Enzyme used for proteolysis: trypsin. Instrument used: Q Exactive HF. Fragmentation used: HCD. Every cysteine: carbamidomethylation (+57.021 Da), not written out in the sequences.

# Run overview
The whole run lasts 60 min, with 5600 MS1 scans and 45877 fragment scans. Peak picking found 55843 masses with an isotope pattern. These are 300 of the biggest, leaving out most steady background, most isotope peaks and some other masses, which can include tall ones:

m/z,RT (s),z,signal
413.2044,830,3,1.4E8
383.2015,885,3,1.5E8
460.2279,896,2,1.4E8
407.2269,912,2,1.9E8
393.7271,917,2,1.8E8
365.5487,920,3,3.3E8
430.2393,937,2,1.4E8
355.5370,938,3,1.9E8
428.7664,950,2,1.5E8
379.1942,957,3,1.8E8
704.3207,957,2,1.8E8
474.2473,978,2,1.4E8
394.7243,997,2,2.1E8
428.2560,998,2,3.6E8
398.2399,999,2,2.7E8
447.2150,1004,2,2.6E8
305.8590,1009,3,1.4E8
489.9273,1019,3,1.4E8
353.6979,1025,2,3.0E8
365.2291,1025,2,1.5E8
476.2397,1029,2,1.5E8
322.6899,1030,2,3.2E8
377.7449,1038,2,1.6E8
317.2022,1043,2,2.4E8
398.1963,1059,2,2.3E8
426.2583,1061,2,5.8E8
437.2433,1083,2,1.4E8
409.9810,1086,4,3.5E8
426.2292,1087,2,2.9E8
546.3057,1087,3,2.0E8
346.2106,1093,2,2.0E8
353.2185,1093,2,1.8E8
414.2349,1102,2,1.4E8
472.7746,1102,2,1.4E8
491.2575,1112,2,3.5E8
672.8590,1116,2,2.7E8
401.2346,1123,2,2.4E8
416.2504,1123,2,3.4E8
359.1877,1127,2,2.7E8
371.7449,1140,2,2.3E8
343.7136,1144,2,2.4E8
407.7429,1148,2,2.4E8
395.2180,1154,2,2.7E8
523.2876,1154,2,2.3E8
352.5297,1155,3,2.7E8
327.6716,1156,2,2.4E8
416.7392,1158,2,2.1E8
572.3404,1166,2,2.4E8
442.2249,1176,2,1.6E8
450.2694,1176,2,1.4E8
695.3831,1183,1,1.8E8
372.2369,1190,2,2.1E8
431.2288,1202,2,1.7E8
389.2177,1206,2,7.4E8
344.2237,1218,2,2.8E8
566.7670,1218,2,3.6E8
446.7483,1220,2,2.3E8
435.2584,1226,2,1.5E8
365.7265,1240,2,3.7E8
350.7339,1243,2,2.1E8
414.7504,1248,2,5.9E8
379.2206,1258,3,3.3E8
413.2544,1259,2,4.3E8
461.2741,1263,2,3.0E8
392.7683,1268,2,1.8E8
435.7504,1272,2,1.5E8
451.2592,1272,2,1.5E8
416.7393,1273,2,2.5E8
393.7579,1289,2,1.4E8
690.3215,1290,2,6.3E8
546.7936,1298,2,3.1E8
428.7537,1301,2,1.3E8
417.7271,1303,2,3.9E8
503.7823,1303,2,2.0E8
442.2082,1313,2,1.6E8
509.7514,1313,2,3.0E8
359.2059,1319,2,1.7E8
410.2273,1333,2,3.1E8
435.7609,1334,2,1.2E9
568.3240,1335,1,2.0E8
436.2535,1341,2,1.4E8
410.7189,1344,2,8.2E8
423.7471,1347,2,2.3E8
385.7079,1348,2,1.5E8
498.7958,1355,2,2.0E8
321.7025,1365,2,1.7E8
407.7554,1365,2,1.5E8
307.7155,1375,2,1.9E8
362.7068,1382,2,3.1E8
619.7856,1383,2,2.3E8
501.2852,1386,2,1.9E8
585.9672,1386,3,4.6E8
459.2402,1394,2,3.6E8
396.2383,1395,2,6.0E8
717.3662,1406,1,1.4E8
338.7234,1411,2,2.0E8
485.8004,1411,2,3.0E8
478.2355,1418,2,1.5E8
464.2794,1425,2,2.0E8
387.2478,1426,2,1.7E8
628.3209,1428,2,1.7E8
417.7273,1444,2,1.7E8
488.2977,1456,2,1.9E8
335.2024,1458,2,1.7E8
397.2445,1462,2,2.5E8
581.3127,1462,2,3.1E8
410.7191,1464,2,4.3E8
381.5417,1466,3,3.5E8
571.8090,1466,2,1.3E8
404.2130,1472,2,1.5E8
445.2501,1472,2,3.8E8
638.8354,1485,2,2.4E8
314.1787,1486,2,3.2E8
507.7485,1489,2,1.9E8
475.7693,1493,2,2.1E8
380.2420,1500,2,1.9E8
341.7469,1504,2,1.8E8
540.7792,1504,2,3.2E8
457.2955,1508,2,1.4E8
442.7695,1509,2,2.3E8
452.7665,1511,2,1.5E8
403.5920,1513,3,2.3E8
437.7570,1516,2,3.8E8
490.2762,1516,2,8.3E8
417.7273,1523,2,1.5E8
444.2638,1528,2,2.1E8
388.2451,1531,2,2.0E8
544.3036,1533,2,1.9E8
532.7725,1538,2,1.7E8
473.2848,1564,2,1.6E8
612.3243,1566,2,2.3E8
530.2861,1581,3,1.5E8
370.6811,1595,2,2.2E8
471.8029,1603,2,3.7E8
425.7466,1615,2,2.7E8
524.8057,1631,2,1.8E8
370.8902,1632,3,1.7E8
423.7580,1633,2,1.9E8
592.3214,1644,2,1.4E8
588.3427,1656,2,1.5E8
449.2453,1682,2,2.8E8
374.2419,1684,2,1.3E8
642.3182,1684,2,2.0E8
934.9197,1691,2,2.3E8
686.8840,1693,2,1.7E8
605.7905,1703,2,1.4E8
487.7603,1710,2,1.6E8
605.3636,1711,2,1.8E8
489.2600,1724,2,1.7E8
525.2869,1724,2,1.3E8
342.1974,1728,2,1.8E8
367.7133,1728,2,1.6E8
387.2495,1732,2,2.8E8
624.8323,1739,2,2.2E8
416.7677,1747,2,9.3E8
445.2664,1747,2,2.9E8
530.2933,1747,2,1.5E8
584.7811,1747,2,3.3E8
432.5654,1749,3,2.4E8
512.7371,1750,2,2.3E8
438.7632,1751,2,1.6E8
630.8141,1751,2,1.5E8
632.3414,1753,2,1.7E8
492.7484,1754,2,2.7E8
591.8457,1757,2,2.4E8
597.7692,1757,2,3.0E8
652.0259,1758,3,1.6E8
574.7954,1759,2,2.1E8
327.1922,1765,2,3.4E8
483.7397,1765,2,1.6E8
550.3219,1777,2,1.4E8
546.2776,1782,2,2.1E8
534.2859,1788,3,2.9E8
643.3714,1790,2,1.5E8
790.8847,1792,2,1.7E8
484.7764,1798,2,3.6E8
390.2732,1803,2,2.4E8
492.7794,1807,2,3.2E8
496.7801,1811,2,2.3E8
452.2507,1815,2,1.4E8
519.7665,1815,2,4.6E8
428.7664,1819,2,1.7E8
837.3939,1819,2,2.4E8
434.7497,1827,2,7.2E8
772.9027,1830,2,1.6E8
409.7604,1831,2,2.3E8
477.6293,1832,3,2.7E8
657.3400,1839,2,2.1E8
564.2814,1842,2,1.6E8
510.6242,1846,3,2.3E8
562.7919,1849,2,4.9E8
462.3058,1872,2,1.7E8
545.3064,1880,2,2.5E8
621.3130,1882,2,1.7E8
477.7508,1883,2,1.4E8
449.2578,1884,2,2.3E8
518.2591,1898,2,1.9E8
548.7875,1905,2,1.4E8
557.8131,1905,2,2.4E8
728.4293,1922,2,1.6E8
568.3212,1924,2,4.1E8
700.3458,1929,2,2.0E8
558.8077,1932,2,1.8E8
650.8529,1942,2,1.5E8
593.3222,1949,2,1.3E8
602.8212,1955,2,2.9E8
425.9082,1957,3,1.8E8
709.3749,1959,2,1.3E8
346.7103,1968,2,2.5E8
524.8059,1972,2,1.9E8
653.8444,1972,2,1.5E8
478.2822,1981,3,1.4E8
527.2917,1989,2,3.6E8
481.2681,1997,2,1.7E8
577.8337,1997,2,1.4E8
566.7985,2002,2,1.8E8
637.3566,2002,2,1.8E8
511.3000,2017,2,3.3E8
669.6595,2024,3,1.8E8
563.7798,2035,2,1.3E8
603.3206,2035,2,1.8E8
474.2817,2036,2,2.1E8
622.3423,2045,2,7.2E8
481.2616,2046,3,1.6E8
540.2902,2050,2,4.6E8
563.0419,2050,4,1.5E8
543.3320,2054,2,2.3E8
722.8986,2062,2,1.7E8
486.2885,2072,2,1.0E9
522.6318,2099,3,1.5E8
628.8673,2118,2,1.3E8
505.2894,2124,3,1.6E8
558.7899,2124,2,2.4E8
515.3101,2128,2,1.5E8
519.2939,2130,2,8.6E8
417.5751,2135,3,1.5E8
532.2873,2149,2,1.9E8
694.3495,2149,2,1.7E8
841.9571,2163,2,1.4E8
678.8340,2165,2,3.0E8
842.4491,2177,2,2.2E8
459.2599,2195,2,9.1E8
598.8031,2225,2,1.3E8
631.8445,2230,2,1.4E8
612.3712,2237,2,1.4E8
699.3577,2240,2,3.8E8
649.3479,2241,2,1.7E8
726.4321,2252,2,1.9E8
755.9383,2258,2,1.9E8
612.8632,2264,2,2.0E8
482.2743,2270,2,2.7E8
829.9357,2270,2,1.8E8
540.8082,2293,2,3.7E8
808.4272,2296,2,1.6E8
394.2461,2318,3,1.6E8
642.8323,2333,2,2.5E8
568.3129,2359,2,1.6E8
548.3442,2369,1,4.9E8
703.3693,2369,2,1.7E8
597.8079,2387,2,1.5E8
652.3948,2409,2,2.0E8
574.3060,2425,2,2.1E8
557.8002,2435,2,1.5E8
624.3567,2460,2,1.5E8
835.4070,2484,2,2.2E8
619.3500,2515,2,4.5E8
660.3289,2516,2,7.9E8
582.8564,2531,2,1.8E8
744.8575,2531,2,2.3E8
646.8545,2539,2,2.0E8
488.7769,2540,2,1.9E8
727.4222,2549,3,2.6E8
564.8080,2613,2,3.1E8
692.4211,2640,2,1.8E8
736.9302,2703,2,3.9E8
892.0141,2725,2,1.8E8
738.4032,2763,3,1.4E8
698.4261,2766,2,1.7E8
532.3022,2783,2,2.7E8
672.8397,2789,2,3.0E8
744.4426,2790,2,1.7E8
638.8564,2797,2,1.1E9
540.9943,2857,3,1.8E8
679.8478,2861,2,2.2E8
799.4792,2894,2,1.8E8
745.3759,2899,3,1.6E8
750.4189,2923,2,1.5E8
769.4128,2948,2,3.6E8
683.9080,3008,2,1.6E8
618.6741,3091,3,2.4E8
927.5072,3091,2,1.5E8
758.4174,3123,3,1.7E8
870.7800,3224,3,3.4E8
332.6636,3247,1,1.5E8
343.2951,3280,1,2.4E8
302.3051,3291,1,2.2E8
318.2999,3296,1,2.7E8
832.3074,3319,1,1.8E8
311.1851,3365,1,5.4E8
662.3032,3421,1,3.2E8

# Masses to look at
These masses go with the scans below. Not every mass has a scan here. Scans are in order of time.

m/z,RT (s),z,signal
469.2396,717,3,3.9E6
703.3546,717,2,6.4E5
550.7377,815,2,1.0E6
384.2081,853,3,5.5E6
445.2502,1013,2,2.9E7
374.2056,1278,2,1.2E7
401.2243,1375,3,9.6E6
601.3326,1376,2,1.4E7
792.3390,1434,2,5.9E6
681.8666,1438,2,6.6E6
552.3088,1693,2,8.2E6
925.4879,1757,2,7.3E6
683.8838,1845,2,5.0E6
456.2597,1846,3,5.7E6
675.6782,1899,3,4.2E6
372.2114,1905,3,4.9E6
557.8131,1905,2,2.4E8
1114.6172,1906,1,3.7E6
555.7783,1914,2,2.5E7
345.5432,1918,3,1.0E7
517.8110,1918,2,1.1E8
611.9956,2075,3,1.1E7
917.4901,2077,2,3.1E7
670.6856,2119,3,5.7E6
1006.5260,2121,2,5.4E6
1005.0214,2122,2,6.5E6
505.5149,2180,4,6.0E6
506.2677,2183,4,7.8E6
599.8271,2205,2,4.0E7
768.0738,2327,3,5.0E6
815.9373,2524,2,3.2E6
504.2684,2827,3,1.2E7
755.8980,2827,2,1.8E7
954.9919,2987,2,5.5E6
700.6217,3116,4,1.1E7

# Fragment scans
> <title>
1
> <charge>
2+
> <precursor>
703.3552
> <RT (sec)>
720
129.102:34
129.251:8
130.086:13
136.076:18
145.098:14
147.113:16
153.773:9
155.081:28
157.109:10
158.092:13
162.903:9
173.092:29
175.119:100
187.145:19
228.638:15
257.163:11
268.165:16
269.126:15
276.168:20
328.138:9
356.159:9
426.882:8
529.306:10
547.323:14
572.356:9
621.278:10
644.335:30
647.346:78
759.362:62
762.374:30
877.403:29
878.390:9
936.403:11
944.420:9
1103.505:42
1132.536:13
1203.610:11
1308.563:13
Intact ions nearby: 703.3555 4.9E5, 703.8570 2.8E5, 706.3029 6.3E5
Candidate sequences:
#1 ATISRDDGQSTVR	85%
Explained peaks: 175.119 -> y1, 647.346 -> y6, 759.362 -> b7, 1103.505 -> y10-NH3, 762.374 -> y7, 644.335 -> b6, 877.403 -> y8, 173.092 -> b2, 155.081 -> b2-H2O, 268.165 -> b3-H2O, 145.098 -> a2, 158.092 -> y1-NH3, 257.163 -> y2-NH3, 529.306 -> b5, 157.109 -> y1-H2O

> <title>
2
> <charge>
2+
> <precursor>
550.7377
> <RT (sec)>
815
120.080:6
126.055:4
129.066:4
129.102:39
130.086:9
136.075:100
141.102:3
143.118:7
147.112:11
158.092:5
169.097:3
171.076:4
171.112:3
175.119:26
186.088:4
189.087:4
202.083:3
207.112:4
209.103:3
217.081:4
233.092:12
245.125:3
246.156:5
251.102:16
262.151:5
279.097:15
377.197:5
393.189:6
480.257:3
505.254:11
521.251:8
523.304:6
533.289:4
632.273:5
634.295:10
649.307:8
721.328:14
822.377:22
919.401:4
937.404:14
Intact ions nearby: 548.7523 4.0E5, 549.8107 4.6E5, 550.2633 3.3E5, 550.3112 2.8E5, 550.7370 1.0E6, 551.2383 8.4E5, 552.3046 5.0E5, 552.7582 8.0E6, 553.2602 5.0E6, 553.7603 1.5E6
Candidate sequences:
#1 YDTSEQMAR	99%
Explained peaks: 136.075 -> Y immonium, 175.119 -> y1, 822.377 -> y7, 251.102 -> a2, 279.097 -> b2, 937.404 -> y8, 721.328 -> y6, 505.254 -> y4, 634.295 -> y5, 158.092 -> y1-NH3, 377.197 -> y3, 246.156 -> y2, 919.401 -> y8-H2O, 171.076 -> internal-TS-H2O, 189.087 -> internal-TS, 217.081 -> internal-DT

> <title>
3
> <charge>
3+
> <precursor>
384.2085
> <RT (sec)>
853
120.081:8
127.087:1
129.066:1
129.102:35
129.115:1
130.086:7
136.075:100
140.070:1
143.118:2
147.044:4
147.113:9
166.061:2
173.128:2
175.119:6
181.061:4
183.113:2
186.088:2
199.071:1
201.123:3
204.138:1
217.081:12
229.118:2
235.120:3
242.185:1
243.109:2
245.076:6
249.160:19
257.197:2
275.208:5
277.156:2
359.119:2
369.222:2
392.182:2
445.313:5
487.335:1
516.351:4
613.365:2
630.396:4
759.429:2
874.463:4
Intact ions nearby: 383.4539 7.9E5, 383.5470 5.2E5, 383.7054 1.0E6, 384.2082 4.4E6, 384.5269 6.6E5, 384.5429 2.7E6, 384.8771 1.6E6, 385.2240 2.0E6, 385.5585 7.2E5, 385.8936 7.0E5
Candidate sequences:
#1 YIDENAGLKK	99%
Explained peaks: 136.075 -> Y immonium, 129.102 -> y1-H2O, 249.160 -> a2, 217.081 -> internal-DE-CO, 147.113 -> y1, 130.086 -> y1-NH3, 245.076 -> internal-DE, 275.208 -> y2, 445.313 -> y4, 630.396 -> y6, 516.351 -> y5, 874.463 -> y8, 201.123 -> internal-ID-CO, 229.118 -> internal-ID, 277.156 -> b2, 243.109 -> internal-NAG, 613.365 -> y6-NH3, 759.429 -> y7, 359.119 -> internal-DEN, 392.182 -> b3, 186.088 -> internal-NA, 257.197 -> y2-H2O, 242.185 -> internal-LK, 129.066 -> internal-AG

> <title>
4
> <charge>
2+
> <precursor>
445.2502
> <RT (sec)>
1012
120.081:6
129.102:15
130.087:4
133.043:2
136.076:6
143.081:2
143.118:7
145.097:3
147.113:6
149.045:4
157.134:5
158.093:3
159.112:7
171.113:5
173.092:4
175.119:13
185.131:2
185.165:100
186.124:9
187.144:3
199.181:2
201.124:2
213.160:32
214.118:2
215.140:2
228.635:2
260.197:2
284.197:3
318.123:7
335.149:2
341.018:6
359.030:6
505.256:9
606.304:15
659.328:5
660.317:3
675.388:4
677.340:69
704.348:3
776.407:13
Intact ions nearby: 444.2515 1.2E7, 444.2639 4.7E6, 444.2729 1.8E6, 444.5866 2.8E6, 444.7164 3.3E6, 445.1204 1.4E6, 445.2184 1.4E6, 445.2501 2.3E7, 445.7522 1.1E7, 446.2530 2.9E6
Candidate sequences:
#1 IVATGICR	99%
Explained peaks: 185.165 -> a2, 677.340 -> y6, 213.160 -> b2, 606.304 -> y5, 776.407 -> y7, 175.119 -> y1, 505.256 -> y4, 143.118 -> internal-VA-CO, 318.123 -> y2-NH3, 171.113 -> internal-VA, 659.328 -> y6-H2O, 173.092 -> internal-AT, 145.097 -> internal-AT-CO, 284.197 -> b3, 158.093 -> y1-NH3, 660.317 -> y6-NH3, 133.043 -> C(cam) immonium, 335.149 -> y2

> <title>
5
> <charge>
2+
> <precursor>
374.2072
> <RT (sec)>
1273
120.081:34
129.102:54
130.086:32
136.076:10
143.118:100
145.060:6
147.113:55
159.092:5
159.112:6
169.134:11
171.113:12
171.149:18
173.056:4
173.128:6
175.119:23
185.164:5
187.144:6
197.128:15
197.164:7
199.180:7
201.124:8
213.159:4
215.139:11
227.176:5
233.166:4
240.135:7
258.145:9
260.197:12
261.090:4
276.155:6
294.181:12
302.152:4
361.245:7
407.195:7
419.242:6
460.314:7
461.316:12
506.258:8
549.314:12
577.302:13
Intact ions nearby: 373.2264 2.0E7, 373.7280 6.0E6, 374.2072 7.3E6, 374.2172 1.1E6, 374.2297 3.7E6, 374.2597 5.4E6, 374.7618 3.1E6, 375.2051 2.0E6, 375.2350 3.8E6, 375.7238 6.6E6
Candidate sequences:
#1 GIGLMEK	90%
Explained peaks: 143.118 -> a2, 147.113 -> y1, 129.102 -> y1-H2O, 130.086 -> y1-NH3, 577.302 -> y5, 171.113 -> b2, 258.145 -> y2-H2O, 407.195 -> y3, 276.155 -> y2, 261.090 -> internal-ME, 302.152 -> internal-GLM

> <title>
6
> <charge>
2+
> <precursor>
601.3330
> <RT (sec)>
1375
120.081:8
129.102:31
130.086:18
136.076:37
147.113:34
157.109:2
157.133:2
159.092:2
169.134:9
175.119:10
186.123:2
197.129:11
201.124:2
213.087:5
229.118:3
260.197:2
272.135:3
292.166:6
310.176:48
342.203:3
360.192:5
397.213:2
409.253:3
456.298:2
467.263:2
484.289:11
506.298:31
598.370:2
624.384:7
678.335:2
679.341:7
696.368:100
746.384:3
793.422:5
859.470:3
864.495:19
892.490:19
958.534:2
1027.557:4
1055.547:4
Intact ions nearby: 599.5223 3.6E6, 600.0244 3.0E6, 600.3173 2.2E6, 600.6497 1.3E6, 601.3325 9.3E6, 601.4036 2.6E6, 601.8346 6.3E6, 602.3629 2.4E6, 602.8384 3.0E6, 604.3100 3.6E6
Candidate sequences:
#1 RDVLPDPVYK	99%
Explained peaks: 696.368 -> b6, 310.176 -> y2, 136.076 -> Y immonium, 147.113 -> y1, 506.298 -> y4, 129.102 -> y1-H2O, 864.495 -> a8, 892.490 -> b8, 130.086 -> y1-NH3, 197.129 -> internal-PV, 484.289 -> b4, 169.134 -> internal-PV-CO, 679.341 -> b6-NH3, 292.166 -> y2-H2O, 213.087 -> internal-PD, 793.422 -> b7, 360.192 -> internal-PVY, 1055.547 -> b9, 1027.557 -> a9, 272.135 -> b2, 467.263 -> b4-NH3, 397.213 -> b7^2+

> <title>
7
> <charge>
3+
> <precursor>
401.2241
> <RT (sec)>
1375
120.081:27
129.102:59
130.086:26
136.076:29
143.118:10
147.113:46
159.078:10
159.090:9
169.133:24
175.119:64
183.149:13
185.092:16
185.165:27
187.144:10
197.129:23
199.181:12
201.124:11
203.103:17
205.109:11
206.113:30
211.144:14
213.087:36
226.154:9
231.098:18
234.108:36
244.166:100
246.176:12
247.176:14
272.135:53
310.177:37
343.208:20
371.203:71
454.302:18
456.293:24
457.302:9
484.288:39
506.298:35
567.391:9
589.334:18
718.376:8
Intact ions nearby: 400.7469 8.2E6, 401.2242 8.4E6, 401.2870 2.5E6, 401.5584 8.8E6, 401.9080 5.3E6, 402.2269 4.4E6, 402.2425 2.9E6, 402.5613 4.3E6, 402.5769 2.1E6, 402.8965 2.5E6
The same neutral mass as scan 6, in a different charge state and at about the same time. The peaks in common include that scan's b2, b4, y1, y2 and y4.
Candidate sequences:
#1 RDVLPDPVYK	99%
Explained peaks: 371.203 -> b3, 129.102 -> y1-H2O, 272.135 -> b2, 147.113 -> y1, 484.288 -> b4, 310.177 -> y2, 506.298 -> y4, 136.076 -> Y immonium, 130.086 -> y1-NH3, 456.293 -> a4, 343.208 -> a3, 718.376 -> y6

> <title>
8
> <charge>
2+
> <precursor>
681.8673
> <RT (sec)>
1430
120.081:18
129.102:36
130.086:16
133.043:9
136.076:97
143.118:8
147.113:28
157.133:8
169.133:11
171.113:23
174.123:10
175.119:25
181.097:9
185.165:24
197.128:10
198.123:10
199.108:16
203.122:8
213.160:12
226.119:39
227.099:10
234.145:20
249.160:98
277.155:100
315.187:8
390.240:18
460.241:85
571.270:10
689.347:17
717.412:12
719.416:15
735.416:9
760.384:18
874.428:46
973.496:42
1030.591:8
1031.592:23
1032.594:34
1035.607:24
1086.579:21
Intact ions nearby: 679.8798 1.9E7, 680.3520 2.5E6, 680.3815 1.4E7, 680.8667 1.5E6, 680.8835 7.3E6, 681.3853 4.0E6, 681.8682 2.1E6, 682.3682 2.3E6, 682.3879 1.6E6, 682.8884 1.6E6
Candidate sequences:
#1 YLIVNATQPESK	99%
Explained peaks: 277.155 -> b2, 249.160 -> a2, 136.076 -> Y immonium, 460.241 -> y4, 874.428 -> y8, 973.496 -> y9, 226.119 -> internal-QP, 129.102 -> y1-H2O, 147.113 -> y1, 185.165 -> internal-IV-CO, 1086.579 -> y10, 234.145 -> y2, 390.240 -> b3, 760.384 -> y7, 689.347 -> y6, 130.086 -> y1-NH3, 213.160 -> internal-IV, 198.123 -> internal-QP-CO, 571.270 -> y5-NH3

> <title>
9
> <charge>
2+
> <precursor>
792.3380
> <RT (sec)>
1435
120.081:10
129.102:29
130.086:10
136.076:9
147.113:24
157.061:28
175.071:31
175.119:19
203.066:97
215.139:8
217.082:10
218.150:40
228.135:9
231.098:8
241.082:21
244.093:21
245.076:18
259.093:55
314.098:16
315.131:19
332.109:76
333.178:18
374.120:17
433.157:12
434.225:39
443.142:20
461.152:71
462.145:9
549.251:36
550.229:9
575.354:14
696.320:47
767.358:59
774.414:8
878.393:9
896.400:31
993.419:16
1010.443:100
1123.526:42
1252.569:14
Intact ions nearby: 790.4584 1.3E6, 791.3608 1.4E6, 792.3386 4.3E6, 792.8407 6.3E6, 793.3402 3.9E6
Candidate sequences:
#1 SDEEINEAFDTDAK	99%
Explained peaks: 1010.443 -> y9, 203.066 -> b2, 332.109 -> b3, 461.152 -> b4, 767.358 -> y7, 259.093 -> internal-EE, 696.320 -> y6, 1123.526 -> y10, 218.150 -> y2, 434.225 -> y4, 549.251 -> y5, 896.400 -> y8, 175.071 -> a2, 129.102 -> y1-H2O, 147.113 -> y1, 241.082 -> internal-EE-H2O, 244.093 -> internal-NE, 443.142 -> b4-H2O, 315.131 -> internal-NEA, 245.076 -> internal-DE, 333.178 -> y3, 374.120 -> internal-DEE, 314.098 -> b3-H2O, 993.419 -> y9-NH3, 1252.569 -> y11, 433.157 -> a4, 130.086 -> y1-NH3, 217.082 -> internal-DT, 120.081 -> F immonium, 878.393 -> y8-H2O, 228.135 -> internal-IN, 231.098 -> internal-EE-CO

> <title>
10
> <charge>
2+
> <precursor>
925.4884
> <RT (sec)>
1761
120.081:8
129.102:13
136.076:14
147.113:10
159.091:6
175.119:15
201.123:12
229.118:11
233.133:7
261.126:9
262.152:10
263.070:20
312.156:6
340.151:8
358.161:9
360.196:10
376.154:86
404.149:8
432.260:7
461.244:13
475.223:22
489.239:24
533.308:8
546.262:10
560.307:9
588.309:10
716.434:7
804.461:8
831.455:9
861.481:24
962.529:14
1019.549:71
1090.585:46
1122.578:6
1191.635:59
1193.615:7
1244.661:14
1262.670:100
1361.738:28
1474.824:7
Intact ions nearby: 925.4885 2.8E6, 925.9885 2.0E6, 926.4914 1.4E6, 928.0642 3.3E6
Candidate sequences:
#1 IDM(ox)LVATAGTGGTITGISR	99%
Explained peaks: 1262.670 -> y14, 376.154 -> b3, 1019.549 -> y11, 1191.635 -> y13, 1090.585 -> y12, 1361.738 -> y15, 861.481 -> y9, 489.239 -> b4, 475.223 -> internal-DM(ox)LV, 263.070 -> internal-DM(ox), 175.119 -> y1, 962.529 -> y10, 1244.661 -> y14-H2O, 461.244 -> a4, 201.123 -> a2, 229.118 -> b2, 588.309 -> b5, 262.152 -> y2, 360.196 -> internal-M(ox)LV, 261.126 -> internal-M(ox)L, 533.308 -> y5, 804.461 -> y8, 432.260 -> y4, 233.133 -> internal-M(ox)L-CO, 1474.824 -> y16, 312.156 -> b3-CH4SO

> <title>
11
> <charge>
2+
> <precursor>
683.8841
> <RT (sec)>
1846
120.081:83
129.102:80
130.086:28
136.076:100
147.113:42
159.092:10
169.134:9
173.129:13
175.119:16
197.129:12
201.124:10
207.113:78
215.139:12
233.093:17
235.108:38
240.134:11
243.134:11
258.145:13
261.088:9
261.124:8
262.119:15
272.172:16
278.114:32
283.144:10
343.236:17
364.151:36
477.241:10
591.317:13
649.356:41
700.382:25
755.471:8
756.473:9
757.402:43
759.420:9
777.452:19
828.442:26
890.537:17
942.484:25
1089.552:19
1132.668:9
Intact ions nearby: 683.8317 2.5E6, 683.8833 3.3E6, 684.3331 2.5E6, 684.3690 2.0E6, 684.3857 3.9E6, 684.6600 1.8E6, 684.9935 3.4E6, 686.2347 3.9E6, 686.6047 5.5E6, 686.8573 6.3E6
Candidate sequences:
#1 SFEIIKPYIEK	99%
Explained peaks: 136.076 -> Y immonium, 120.081 -> F immonium, 129.102 -> y1-H2O, 207.113 -> a2, 147.113 -> y1, 649.356 -> y5, 235.108 -> b2, 364.151 -> b3, 130.086 -> y1-NH3, 777.452 -> y6, 890.537 -> y7, 258.145 -> y2-H2O, 215.139 -> internal-EI-CO, 243.134 -> internal-EI, 477.241 -> b4, 1132.668 -> y9, 261.124 -> internal-PY

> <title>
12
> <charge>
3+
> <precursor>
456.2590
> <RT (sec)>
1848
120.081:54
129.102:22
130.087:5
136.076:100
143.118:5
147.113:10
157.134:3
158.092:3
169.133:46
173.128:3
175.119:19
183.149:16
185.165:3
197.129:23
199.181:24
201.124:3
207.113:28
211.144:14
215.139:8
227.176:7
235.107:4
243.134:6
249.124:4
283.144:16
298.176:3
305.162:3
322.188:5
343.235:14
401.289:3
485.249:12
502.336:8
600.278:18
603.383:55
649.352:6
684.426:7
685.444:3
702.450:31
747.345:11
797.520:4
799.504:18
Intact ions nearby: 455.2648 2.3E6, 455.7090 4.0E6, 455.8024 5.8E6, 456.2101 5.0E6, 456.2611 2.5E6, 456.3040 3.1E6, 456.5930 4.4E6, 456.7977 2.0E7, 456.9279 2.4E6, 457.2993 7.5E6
The same neutral mass as scan 11, at another charge and at about the same time. The peaks in common include scan 11's b2, y1 and y5.
Candidate sequences:
#1 SFEIIKPYIEK	90%
Explained peaks: 136.076 -> Y immonium, 120.081 -> F immonium, 207.113 -> a2, 129.102 -> y1-H2O, 147.113 -> y1, 649.352 -> y5, 130.087 -> y1-NH3, 235.107 -> b2

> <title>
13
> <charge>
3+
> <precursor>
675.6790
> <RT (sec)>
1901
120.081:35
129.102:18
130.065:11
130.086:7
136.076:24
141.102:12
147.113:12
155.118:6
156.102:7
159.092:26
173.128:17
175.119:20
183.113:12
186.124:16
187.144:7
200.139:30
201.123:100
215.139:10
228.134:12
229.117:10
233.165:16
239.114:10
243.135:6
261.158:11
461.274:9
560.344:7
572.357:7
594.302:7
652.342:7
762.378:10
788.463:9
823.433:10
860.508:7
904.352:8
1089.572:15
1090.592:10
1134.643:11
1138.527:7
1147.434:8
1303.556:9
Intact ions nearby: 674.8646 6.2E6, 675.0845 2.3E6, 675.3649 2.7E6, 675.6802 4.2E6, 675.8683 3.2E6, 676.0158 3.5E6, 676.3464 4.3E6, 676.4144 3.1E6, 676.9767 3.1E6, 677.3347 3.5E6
Candidate sequences:
#1 VLDHLEESANEDLVSLGGK	85%
Explained peaks: 129.102 -> y1-H2O, 186.124 -> y2-H2O, 147.113 -> y1, 261.158 -> y3, 788.463 -> y8, 461.274 -> y5, 560.344 -> y6, 130.086 -> y1-NH3

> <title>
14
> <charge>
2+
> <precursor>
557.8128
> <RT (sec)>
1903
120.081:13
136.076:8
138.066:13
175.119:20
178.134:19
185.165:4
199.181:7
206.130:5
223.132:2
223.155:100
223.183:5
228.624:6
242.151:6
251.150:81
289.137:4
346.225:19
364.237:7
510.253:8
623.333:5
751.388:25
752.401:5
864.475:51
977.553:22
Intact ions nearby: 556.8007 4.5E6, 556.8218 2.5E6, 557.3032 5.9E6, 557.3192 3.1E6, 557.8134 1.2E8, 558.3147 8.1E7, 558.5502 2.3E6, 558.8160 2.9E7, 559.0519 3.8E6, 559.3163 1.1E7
Candidate sequences:
#1 HLIQLGFMR	99%
Explained peaks: 223.155 -> a2, 251.150 -> b2, 864.475 -> y7, 751.388 -> y6, 977.553 -> y8, 175.119 -> y1, 346.225 -> b3-H2O, 120.081 -> F immonium, 510.253 -> y4, 364.237 -> b3, 242.151 -> internal-IQ, 623.333 -> y5, 289.137 -> y2-NH3

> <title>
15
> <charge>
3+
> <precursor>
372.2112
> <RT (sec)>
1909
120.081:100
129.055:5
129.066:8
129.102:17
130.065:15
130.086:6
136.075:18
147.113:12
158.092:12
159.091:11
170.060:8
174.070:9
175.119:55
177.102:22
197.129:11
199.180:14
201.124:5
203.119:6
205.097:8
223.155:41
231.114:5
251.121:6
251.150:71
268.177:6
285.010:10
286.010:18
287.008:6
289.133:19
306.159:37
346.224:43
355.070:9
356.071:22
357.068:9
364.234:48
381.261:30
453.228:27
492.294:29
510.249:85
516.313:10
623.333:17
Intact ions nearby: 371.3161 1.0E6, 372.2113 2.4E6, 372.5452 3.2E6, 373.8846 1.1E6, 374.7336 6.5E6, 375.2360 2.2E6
The same neutral mass as scan 14, in a different charge state and at about the same time. Recurring here: that scan's b2, b3, y1, y4 and y5.
Candidate sequences:
#1 HLIQLGFMR	99%
Explained peaks: 120.081 -> F immonium, 510.249 -> y4, 251.150 -> b2, 175.119 -> y1, 364.234 -> b3, 346.224 -> b3-H2O, 223.155 -> a2, 306.159 -> y2, 492.294 -> b4, 453.228 -> y3, 177.102 -> internal-GF-CO, 289.133 -> y2-NH3, 623.333 -> y5, 158.092 -> y1-NH3, 205.097 -> internal-GF

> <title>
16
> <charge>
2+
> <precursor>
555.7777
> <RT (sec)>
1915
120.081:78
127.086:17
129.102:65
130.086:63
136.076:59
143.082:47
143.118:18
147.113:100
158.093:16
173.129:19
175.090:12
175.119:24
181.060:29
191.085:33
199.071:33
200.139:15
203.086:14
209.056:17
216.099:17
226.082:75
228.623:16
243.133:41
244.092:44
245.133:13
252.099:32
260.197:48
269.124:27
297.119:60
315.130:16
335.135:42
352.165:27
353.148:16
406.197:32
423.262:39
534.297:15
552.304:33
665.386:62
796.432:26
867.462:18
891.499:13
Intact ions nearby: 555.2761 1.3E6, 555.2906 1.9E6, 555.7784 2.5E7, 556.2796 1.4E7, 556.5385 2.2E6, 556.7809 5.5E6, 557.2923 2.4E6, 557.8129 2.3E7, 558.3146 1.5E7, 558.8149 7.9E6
Candidate sequences:
#1 ENAMLEYLK	99%
Explained peaks: 147.113 -> y1, 226.082 -> b2-H2O, 129.102 -> y1-H2O, 130.086 -> y1-NH3, 665.386 -> y5, 297.119 -> b3-H2O, 136.076 -> Y immonium, 260.197 -> y2, 244.092 -> b2, 243.133 -> internal-LE, 423.262 -> y3, 552.304 -> y4, 406.197 -> internal-LEY, 796.432 -> y6, 867.462 -> y7, 216.099 -> a2, 315.130 -> b3, 534.297 -> y4-H2O, 203.086 -> internal-AM, 245.133 -> internal-ML, 175.090 -> internal-AM-CO

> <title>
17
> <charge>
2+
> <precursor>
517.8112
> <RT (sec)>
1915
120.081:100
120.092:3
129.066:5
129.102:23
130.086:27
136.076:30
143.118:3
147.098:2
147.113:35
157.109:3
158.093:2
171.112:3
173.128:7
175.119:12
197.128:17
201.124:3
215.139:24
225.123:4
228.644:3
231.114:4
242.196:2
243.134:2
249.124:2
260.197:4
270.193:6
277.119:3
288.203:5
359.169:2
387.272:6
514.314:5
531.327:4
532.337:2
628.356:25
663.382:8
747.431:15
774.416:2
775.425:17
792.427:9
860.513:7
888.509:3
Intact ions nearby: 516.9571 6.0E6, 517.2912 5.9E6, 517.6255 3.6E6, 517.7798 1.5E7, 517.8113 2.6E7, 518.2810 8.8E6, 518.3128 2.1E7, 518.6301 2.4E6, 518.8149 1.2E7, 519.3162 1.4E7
Candidate sequences:
#1 RLPFNFIK	98%
Explained peaks: 120.081 -> F immonium, 147.113 -> y1, 130.086 -> y1-NH3, 628.356 -> b5, 129.102 -> y1-H2O, 775.425 -> b6, 747.431 -> a6, 860.513 -> a7, 270.193 -> b2, 514.314 -> b4, 260.197 -> y2, 888.509 -> b7, 359.169 -> internal-PFN, 242.196 -> a2

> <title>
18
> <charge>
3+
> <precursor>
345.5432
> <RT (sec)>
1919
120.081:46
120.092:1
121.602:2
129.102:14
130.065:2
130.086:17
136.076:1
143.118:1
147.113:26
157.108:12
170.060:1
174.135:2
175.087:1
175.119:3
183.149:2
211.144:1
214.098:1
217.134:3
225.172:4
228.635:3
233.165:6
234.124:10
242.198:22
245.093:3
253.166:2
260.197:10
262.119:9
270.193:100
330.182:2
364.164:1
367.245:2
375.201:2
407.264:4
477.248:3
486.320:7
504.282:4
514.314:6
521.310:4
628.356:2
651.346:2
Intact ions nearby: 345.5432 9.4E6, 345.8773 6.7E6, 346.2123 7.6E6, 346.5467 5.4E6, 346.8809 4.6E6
Same neutral mass as scan 17, at another charge and at about the same time. Recurring here: scan 17's b2, b4, b5, y1 and y2.
Candidate sequences:
#1 RLPFNFIK	99%
Explained peaks: 270.193 -> b2, 120.081 -> F immonium, 147.113 -> y1, 242.198 -> a2, 130.086 -> y1-NH3, 129.102 -> y1-H2O, 234.124 -> internal-FN-CO, 260.197 -> y2, 262.119 -> internal-FN, 486.320 -> a4, 514.314 -> b4, 407.264 -> y3, 521.310 -> y4, 504.282 -> y4-NH3, 175.119 -> b3-H2O^2+, 375.201 -> internal-NFI, 367.245 -> b3, 628.356 -> b5, 183.149 -> internal-LP-CO, 253.166 -> b2-NH3, 651.346 -> y5-NH3, 211.144 -> internal-LP

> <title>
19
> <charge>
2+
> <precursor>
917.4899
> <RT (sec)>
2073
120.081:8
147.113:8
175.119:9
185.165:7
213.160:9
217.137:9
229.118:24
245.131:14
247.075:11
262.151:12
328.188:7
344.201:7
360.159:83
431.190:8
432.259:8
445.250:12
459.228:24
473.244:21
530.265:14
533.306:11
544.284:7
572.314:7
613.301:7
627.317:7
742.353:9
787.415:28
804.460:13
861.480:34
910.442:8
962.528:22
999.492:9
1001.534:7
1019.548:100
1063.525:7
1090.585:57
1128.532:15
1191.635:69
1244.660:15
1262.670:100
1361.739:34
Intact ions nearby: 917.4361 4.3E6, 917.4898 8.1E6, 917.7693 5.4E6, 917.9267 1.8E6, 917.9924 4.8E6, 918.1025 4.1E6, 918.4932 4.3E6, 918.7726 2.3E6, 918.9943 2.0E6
Against scan 10, this peptide measures about 16.00 Da lighter. The peaks in common include scan 10's y8, y9, y10, y11, y12, y13, y14 and y15. Shifted by that mass: scan 10's b3 to 360.159, b4 to 473.244, b5 to 572.314.
Candidate sequences:
#1 IDMLVATAGTGGTITGISR	99%
Explained peaks: 1262.670 -> y14, 1019.548 -> y11, 360.159 -> b3, 1191.635 -> y13, 1090.585 -> y12, 861.480 -> y9, 1361.739 -> y15, 459.228 -> internal-DMLV, 229.118 -> b2, 962.528 -> y10, 473.244 -> b4, 1244.660 -> y14-H2O, 245.131 -> internal-ML, 804.460 -> y8, 445.250 -> a4, 262.151 -> y2, 247.075 -> internal-DM, 533.306 -> y5, 175.119 -> y1, 213.160 -> internal-LV, 217.137 -> internal-ML-CO, 432.259 -> y4, 1001.534 -> y11-H2O, 572.314 -> b5, 185.165 -> internal-LV-CO, 344.201 -> internal-MLV

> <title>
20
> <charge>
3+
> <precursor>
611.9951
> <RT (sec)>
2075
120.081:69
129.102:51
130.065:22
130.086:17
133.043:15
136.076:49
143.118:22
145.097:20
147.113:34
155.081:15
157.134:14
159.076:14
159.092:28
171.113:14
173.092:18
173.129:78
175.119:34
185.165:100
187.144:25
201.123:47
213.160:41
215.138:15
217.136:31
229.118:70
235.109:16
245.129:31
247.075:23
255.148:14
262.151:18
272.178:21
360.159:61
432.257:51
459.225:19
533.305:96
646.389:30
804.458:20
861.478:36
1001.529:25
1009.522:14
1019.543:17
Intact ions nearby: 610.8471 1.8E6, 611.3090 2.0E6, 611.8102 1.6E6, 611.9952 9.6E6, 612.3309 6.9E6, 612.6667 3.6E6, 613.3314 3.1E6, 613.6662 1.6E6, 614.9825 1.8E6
Same neutral mass as scan 19, at another charge and at about the same time. Recurring here: that scan's b3, y1, y2, y4, y5, y8, y9 and y11.
Candidate sequences:
#1 IDMLVATAGTGGTITGISR	99%
Explained peaks: 185.165 -> internal-LV-CO, 533.305 -> y5, 229.118 -> b2, 360.159 -> b3, 432.257 -> y4, 201.123 -> a2, 213.160 -> internal-LV, 861.478 -> y9, 175.119 -> y1, 646.389 -> y6, 1001.529 -> y11-H2O, 187.144 -> internal-TI-CO, 247.075 -> internal-DM, 143.118 -> internal-VA-CO, 804.458 -> y8, 145.097 -> internal-AT-CO, 459.225 -> internal-DMLV, 173.092 -> internal-AT, 262.151 -> y2, 1019.543 -> y11, 215.138 -> internal-TI, 155.081 -> internal-AT-H2O, 171.113 -> internal-VA, 159.076 -> internal-GT

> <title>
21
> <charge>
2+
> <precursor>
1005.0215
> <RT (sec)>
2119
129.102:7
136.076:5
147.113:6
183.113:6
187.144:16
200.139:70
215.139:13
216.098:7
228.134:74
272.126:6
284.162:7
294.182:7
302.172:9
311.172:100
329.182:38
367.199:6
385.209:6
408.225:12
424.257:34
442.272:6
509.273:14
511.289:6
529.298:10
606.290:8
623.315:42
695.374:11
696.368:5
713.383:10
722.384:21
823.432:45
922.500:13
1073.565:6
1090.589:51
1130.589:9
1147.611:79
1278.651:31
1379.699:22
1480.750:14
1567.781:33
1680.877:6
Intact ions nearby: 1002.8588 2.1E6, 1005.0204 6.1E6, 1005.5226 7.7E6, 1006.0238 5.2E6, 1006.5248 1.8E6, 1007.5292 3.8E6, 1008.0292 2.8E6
Candidate sequences:
#1 NITISTTMGPAVTVNTNFK	99%
Explained peaks: 311.172 -> b3-H2O, 1147.611 -> y11, 228.134 -> b2, 200.139 -> a2, 1090.589 -> y10, 823.432 -> y7, 623.315 -> y5, 329.182 -> b3, 424.257 -> b4-H2O, 1567.781 -> y15, 1278.651 -> y12, 1379.699 -> y13, 722.384 -> y6, 187.144 -> internal-IT-CO, 1480.750 -> y14, 509.273 -> y4, 215.139 -> internal-IT, 922.500 -> y8, 408.225 -> y3, 713.383 -> b7-H2O, 529.298 -> b5, 302.172 -> internal-TIS, 1130.589 -> y11-NH3, 606.290 -> y5-NH3, 129.102 -> y1-H2O, 216.098 -> internal-NT, 294.182 -> y2, 284.162 -> internal-TIS-H2O, 147.113 -> y1, 1073.565 -> y10-NH3, 1680.877 -> y16, 511.289 -> b5-H2O

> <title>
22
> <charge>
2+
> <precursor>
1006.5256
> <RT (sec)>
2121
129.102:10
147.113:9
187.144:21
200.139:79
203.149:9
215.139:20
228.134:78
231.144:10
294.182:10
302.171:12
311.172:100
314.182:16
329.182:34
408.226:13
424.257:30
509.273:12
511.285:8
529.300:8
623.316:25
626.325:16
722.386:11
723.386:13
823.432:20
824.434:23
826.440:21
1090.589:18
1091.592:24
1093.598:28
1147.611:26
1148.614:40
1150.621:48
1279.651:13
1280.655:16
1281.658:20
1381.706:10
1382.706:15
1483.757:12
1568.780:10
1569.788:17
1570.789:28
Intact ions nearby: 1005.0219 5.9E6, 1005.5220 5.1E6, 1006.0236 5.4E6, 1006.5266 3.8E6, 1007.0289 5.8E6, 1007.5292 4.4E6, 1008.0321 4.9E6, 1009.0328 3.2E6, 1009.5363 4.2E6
Candidate sequences:
#1 NITISTTMGPAVTVNTNFK isolated at M+3	99%
Explained peaks: 311.172 -> b3-H2O, 200.139 -> a2, 228.134 -> b2, 1148.614 -> y11 isotope, 329.182 -> b3, 424.257 -> b4-H2O, 1147.611 -> y11, 623.316 -> y5, 1091.592 -> y10 isotope, 824.434 -> y7 isotope, 187.144 -> internal-IT-CO, 823.432 -> y7, 215.139 -> internal-IT, 1090.589 -> y10, 408.226 -> y3, 723.386 -> y6 isotope, 1483.757 -> b15-NH3, 509.273 -> y4, 302.171 -> internal-TIS, 722.386 -> y6, 294.182 -> y2, 129.102 -> y1-H2O, 147.113 -> y1, 511.285 -> b5-H2O, 529.300 -> b5

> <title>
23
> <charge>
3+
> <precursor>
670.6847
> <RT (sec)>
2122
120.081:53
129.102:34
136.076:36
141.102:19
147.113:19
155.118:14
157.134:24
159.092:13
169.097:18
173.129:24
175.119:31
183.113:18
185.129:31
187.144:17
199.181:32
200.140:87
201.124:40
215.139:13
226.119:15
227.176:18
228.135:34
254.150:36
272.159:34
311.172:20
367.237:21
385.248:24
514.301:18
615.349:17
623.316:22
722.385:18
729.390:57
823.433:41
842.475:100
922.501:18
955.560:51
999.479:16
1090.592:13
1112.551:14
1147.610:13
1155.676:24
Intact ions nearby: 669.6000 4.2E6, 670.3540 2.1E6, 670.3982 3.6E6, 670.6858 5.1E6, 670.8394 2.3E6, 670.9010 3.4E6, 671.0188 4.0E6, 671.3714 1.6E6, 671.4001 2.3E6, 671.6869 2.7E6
Candidate sequences:
#1 NITISTTMGPAVTVNTNFK isolated at M+1	90%
Explained peaks: 200.140 -> a2, 120.081 -> F immonium, 823.433 -> y7, 254.150 -> internal-AVT-H2O, 129.102 -> y1-H2O, 272.159 -> internal-AVT, 228.135 -> b2, 623.316 -> y5, 311.172 -> b3-H2O, 147.113 -> y1, 922.501 -> y8, 722.385 -> y6, 999.479 -> b10-NH3, 226.119 -> internal-GPA, 1147.610 -> y11, 1090.592 -> y10

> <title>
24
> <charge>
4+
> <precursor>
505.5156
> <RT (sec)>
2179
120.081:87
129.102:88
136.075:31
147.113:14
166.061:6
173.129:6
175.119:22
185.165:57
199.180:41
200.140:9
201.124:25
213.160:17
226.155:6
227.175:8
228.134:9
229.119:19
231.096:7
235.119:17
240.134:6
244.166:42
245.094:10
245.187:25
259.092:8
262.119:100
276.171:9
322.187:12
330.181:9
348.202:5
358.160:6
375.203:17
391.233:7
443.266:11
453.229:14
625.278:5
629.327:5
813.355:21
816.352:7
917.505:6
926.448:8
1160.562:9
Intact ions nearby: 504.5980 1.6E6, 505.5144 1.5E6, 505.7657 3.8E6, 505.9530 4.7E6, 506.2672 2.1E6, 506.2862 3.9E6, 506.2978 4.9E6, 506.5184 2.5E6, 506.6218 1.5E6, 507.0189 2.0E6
Candidate sequences:
#1 LVEEFKIPHISTGDMFR	99%
Explained peaks: 120.081 -> F immonium, 185.165 -> a2, 175.119 -> y1, 813.355 -> y7, 213.160 -> b2, 453.229 -> y3, 322.187 -> y2, 1160.562 -> y10, 926.448 -> y8, 358.160 -> internal-VEE, 625.278 -> y5, 348.202 -> internal-IPH

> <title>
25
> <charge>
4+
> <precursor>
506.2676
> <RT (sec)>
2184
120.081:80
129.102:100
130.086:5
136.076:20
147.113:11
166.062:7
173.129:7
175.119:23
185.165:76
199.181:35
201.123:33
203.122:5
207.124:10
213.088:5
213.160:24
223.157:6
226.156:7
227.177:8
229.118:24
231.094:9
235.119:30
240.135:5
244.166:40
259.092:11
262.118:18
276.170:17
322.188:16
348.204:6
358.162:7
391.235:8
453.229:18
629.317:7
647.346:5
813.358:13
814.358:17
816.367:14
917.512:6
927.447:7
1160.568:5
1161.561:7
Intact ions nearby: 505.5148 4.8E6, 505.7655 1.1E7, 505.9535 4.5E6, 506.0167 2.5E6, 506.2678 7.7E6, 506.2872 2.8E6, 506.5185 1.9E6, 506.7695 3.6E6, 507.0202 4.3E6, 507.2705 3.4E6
Candidate sequences:
#1 LVEEFKIPHISTGDMFR isolated at M+3	90%
Explained peaks: 120.081 -> F immonium, 185.165 -> a2, 213.160 -> b2, 175.119 -> y1, 453.229 -> y3, 814.358 -> y7 isotope, 322.188 -> y2, 813.358 -> y7, 358.162 -> internal-VEE, 348.204 -> internal-IPH

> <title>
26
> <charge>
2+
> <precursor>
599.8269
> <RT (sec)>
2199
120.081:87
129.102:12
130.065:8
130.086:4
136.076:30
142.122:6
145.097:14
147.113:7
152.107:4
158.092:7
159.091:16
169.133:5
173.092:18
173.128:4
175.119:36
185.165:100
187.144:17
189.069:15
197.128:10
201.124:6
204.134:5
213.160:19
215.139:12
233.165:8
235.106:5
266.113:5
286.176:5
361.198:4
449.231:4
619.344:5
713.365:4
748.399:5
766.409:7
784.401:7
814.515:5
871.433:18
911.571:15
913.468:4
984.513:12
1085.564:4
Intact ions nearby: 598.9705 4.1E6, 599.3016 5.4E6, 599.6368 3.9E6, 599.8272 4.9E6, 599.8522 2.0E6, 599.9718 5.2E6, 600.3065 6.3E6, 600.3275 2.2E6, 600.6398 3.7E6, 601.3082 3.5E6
Candidate sequences:
#1 TALFFGLSGTGK	99%
Explained peaks: 120.081 -> F immonium, 173.092 -> b2, 145.097 -> a2, 129.102 -> y1-H2O, 147.113 -> y1, 766.409 -> y8, 204.134 -> y2, 748.399 -> y8-H2O, 286.176 -> b3, 619.344 -> y7, 913.468 -> y9, 130.086 -> y1-NH3, 449.231 -> y5

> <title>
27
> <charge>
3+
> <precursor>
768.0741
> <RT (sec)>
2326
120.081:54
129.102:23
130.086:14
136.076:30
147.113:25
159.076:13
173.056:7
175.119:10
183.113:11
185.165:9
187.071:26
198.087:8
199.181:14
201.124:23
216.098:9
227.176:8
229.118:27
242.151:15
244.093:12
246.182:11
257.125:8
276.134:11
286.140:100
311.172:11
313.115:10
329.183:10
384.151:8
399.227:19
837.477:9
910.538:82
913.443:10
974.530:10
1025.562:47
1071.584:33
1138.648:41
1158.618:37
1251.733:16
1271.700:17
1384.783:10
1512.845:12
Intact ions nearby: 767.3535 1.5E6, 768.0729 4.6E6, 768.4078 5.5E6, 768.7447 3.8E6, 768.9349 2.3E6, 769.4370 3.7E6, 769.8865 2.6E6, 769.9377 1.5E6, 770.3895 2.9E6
Candidate sequences:
#1 LDGASAFQGALISPHYDSLLVK	99%
Explained peaks: 286.140 -> b3, 120.081 -> F immonium, 1158.618 -> y10, 1071.584 -> y9, 136.076 -> Y immonium, 229.118 -> b2, 147.113 -> y1, 129.102 -> y1-H2O, 201.124 -> a2, 1271.700 -> y11, 242.151 -> internal-GAL, 199.181 -> internal-LI-CO, 130.086 -> y1-NH3, 159.076 -> internal-AS, 1512.845 -> y14, 244.093 -> internal-DGA, 246.182 -> y2, 276.134 -> internal-FQ, 1384.783 -> y12, 974.530 -> y8, 216.098 -> internal-GAS, 837.477 -> y7, 198.087 -> internal-GAS-H2O, 257.125 -> internal-QGA, 227.176 -> internal-LI, 173.056 -> internal-DG

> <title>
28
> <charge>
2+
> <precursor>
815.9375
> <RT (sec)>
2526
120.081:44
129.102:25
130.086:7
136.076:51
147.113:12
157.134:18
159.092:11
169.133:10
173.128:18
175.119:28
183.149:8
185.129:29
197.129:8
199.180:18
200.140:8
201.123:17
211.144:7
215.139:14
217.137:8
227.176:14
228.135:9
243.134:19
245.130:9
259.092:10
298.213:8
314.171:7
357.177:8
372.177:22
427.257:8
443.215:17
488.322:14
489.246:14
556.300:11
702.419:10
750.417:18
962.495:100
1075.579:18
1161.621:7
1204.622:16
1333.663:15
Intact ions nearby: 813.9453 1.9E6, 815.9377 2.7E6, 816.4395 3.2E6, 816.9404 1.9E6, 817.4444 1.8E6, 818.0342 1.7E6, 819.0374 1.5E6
Candidate sequences:
#1 LAIEELPDFDVTIR	99%
Explained peaks: 962.495 -> y8, 120.081 -> F immonium, 185.129 -> b2, 175.119 -> y1, 372.177 -> internal-IEE, 243.134 -> internal-IE, 173.128 -> internal-VT-CO, 750.417 -> y6, 157.134 -> a2, 1075.579 -> y9, 201.123 -> internal-VT, 443.215 -> internal-AIEE, 1204.622 -> y10, 1333.663 -> y11, 215.139 -> internal-TI, 488.322 -> y4, 556.300 -> b5, 259.092 -> internal-EE, 298.213 -> b3, 183.149 -> internal-LP-CO, 427.257 -> b4, 197.129 -> internal-TI-H2O, 314.171 -> internal-AIE, 211.144 -> internal-LP

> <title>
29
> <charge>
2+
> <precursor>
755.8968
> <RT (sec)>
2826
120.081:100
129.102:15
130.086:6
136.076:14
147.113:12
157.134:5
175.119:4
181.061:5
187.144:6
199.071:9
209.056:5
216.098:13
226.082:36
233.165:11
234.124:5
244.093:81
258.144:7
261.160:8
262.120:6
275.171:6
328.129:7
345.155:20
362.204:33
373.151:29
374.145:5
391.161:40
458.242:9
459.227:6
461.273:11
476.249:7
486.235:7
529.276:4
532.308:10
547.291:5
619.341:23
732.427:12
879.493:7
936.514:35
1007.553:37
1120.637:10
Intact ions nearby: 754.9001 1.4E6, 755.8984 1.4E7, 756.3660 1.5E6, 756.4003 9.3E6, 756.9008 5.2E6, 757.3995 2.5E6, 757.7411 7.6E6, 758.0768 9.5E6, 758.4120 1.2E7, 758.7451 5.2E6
Candidate sequences:
#1 ENFLAGFISAVSQK	99%
Explained peaks: 120.081 -> F immonium, 244.093 -> b2, 391.161 -> b3, 1007.553 -> y10, 226.082 -> b2-H2O, 936.514 -> y9, 362.204 -> y3, 373.151 -> b3-H2O, 619.341 -> y6, 129.102 -> y1-H2O, 216.098 -> a2, 732.427 -> y7, 147.113 -> y1, 233.165 -> internal-FL-CO, 461.273 -> y4, 1120.637 -> y11, 532.308 -> y5, 261.160 -> internal-FL, 258.144 -> y2-NH3, 486.235 -> b4-H2O, 879.493 -> y8, 275.171 -> y2, 130.086 -> y1-NH3, 262.120 -> internal-NF, 234.124 -> internal-NF-CO

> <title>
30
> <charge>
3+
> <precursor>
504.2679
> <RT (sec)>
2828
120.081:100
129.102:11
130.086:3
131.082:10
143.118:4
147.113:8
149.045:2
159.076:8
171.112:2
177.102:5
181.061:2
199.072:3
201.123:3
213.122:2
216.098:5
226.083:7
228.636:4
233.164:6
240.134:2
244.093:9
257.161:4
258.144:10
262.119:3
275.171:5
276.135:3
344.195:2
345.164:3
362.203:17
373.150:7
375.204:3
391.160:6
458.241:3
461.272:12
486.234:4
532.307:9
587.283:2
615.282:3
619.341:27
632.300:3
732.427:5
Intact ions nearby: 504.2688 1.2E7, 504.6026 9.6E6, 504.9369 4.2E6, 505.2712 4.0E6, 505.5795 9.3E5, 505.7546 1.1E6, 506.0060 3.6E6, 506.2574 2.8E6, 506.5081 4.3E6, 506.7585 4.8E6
The same neutral mass as scan 29, in a different charge state and at about the same time. Shared peaks include that scan's b3, y1, y2, y3, y4, y5, y6 and y7.
Candidate sequences:
#1 ENFLAGFISAVSQK	99%
Explained peaks: 120.081 -> F immonium, 619.341 -> y6, 362.203 -> y3, 461.272 -> y4, 129.102 -> y1-H2O, 131.082 -> internal-SA-CO, 258.144 -> y2-NH3, 244.093 -> b2, 532.307 -> y5, 159.076 -> internal-SA, 147.113 -> y1, 373.150 -> b3-H2O, 226.083 -> b2-H2O, 391.160 -> b3, 732.427 -> y7, 216.098 -> a2, 275.171 -> y2, 486.234 -> b4-H2O, 257.161 -> y2-H2O, 143.118 -> internal-AV-CO, 130.086 -> y1-NH3, 632.300 -> b6, 615.282 -> b6-NH3, 201.123 -> internal-IS, 262.119 -> internal-NF, 375.204 -> internal-NFL, 276.135 -> internal-AGF, 171.112 -> internal-AV, 344.195 -> y3-H2O

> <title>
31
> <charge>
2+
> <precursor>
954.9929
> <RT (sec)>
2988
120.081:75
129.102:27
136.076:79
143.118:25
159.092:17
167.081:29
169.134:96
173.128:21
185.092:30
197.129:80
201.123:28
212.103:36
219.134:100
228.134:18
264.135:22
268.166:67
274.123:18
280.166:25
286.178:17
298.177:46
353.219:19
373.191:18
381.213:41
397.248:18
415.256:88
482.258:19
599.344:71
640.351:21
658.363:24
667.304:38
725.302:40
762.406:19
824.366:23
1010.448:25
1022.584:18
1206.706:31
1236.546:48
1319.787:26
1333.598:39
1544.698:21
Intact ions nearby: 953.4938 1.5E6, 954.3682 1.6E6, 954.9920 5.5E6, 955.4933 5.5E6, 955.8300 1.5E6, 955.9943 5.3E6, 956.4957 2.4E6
Candidate sequences:
#1 ATLVCLINDFYPSPVTV	90%
Explained peaks: 219.134 -> y2, 169.134 -> internal-PV-CO, 415.256 -> y4, 197.129 -> internal-PV, 136.076 -> Y immonium, 120.081 -> F immonium, 599.344 -> y6, 268.166 -> b3-H2O, 298.177 -> internal-PVT, 381.213 -> internal-PSPV, 185.092 -> internal-PS, 167.081 -> internal-PS-H2O, 201.123 -> y2-H2O, 280.166 -> internal-PVT-H2O, 658.363 -> b6, 640.351 -> b6-H2O, 762.406 -> y7, 397.248 -> y4-H2O, 274.123 -> internal-CL, 228.134 -> internal-IN, 373.191 -> internal-LVC, 286.178 -> b3

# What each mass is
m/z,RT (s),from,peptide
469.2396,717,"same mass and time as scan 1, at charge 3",ATISRDDGQSTVR
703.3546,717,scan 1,ATISRDDGQSTVR
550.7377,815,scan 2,YDTSEQMAR
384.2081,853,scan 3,YIDENAGLKK
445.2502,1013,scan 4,IVATGICR
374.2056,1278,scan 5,GIGLMEK
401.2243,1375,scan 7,RDVLPDPVYK
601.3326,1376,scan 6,RDVLPDPVYK
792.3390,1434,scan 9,SDEEINEAFDTDAK
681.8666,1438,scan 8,YLIVNATQPESK
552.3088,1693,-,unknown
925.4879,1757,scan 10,IDM(ox)LVATAGTGGTITGISR
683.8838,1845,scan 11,SFEIIKPYIEK
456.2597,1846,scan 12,SFEIIKPYIEK
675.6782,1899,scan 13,VLDHLEESANEDLVSLGGK
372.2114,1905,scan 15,HLIQLGFMR
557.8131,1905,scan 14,HLIQLGFMR
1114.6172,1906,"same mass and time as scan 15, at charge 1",HLIQLGFMR
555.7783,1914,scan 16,ENAMLEYLK
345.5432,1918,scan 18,RLPFNFIK
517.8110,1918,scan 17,RLPFNFIK
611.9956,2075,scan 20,IDMLVATAGTGGTITGISR
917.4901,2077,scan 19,IDMLVATAGTGGTITGISR
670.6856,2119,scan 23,NITISTTMGPAVTVNTNFK isolated at M+1
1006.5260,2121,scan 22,NITISTTMGPAVTVNTNFK isolated at M+3
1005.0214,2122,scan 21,NITISTTMGPAVTVNTNFK
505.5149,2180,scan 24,LVEEFKIPHISTGDMFR
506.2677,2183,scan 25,LVEEFKIPHISTGDMFR isolated at M+3
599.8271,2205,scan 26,TALFFGLSGTGK
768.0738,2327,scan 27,LDGASAFQGALISPHYDSLLVK
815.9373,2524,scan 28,LAIEELPDFDVTIR
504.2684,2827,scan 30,ENFLAGFISAVSQK
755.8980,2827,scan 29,ENFLAGFISAVSQK
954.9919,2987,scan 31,ATLVCLINDFYPSPVTV
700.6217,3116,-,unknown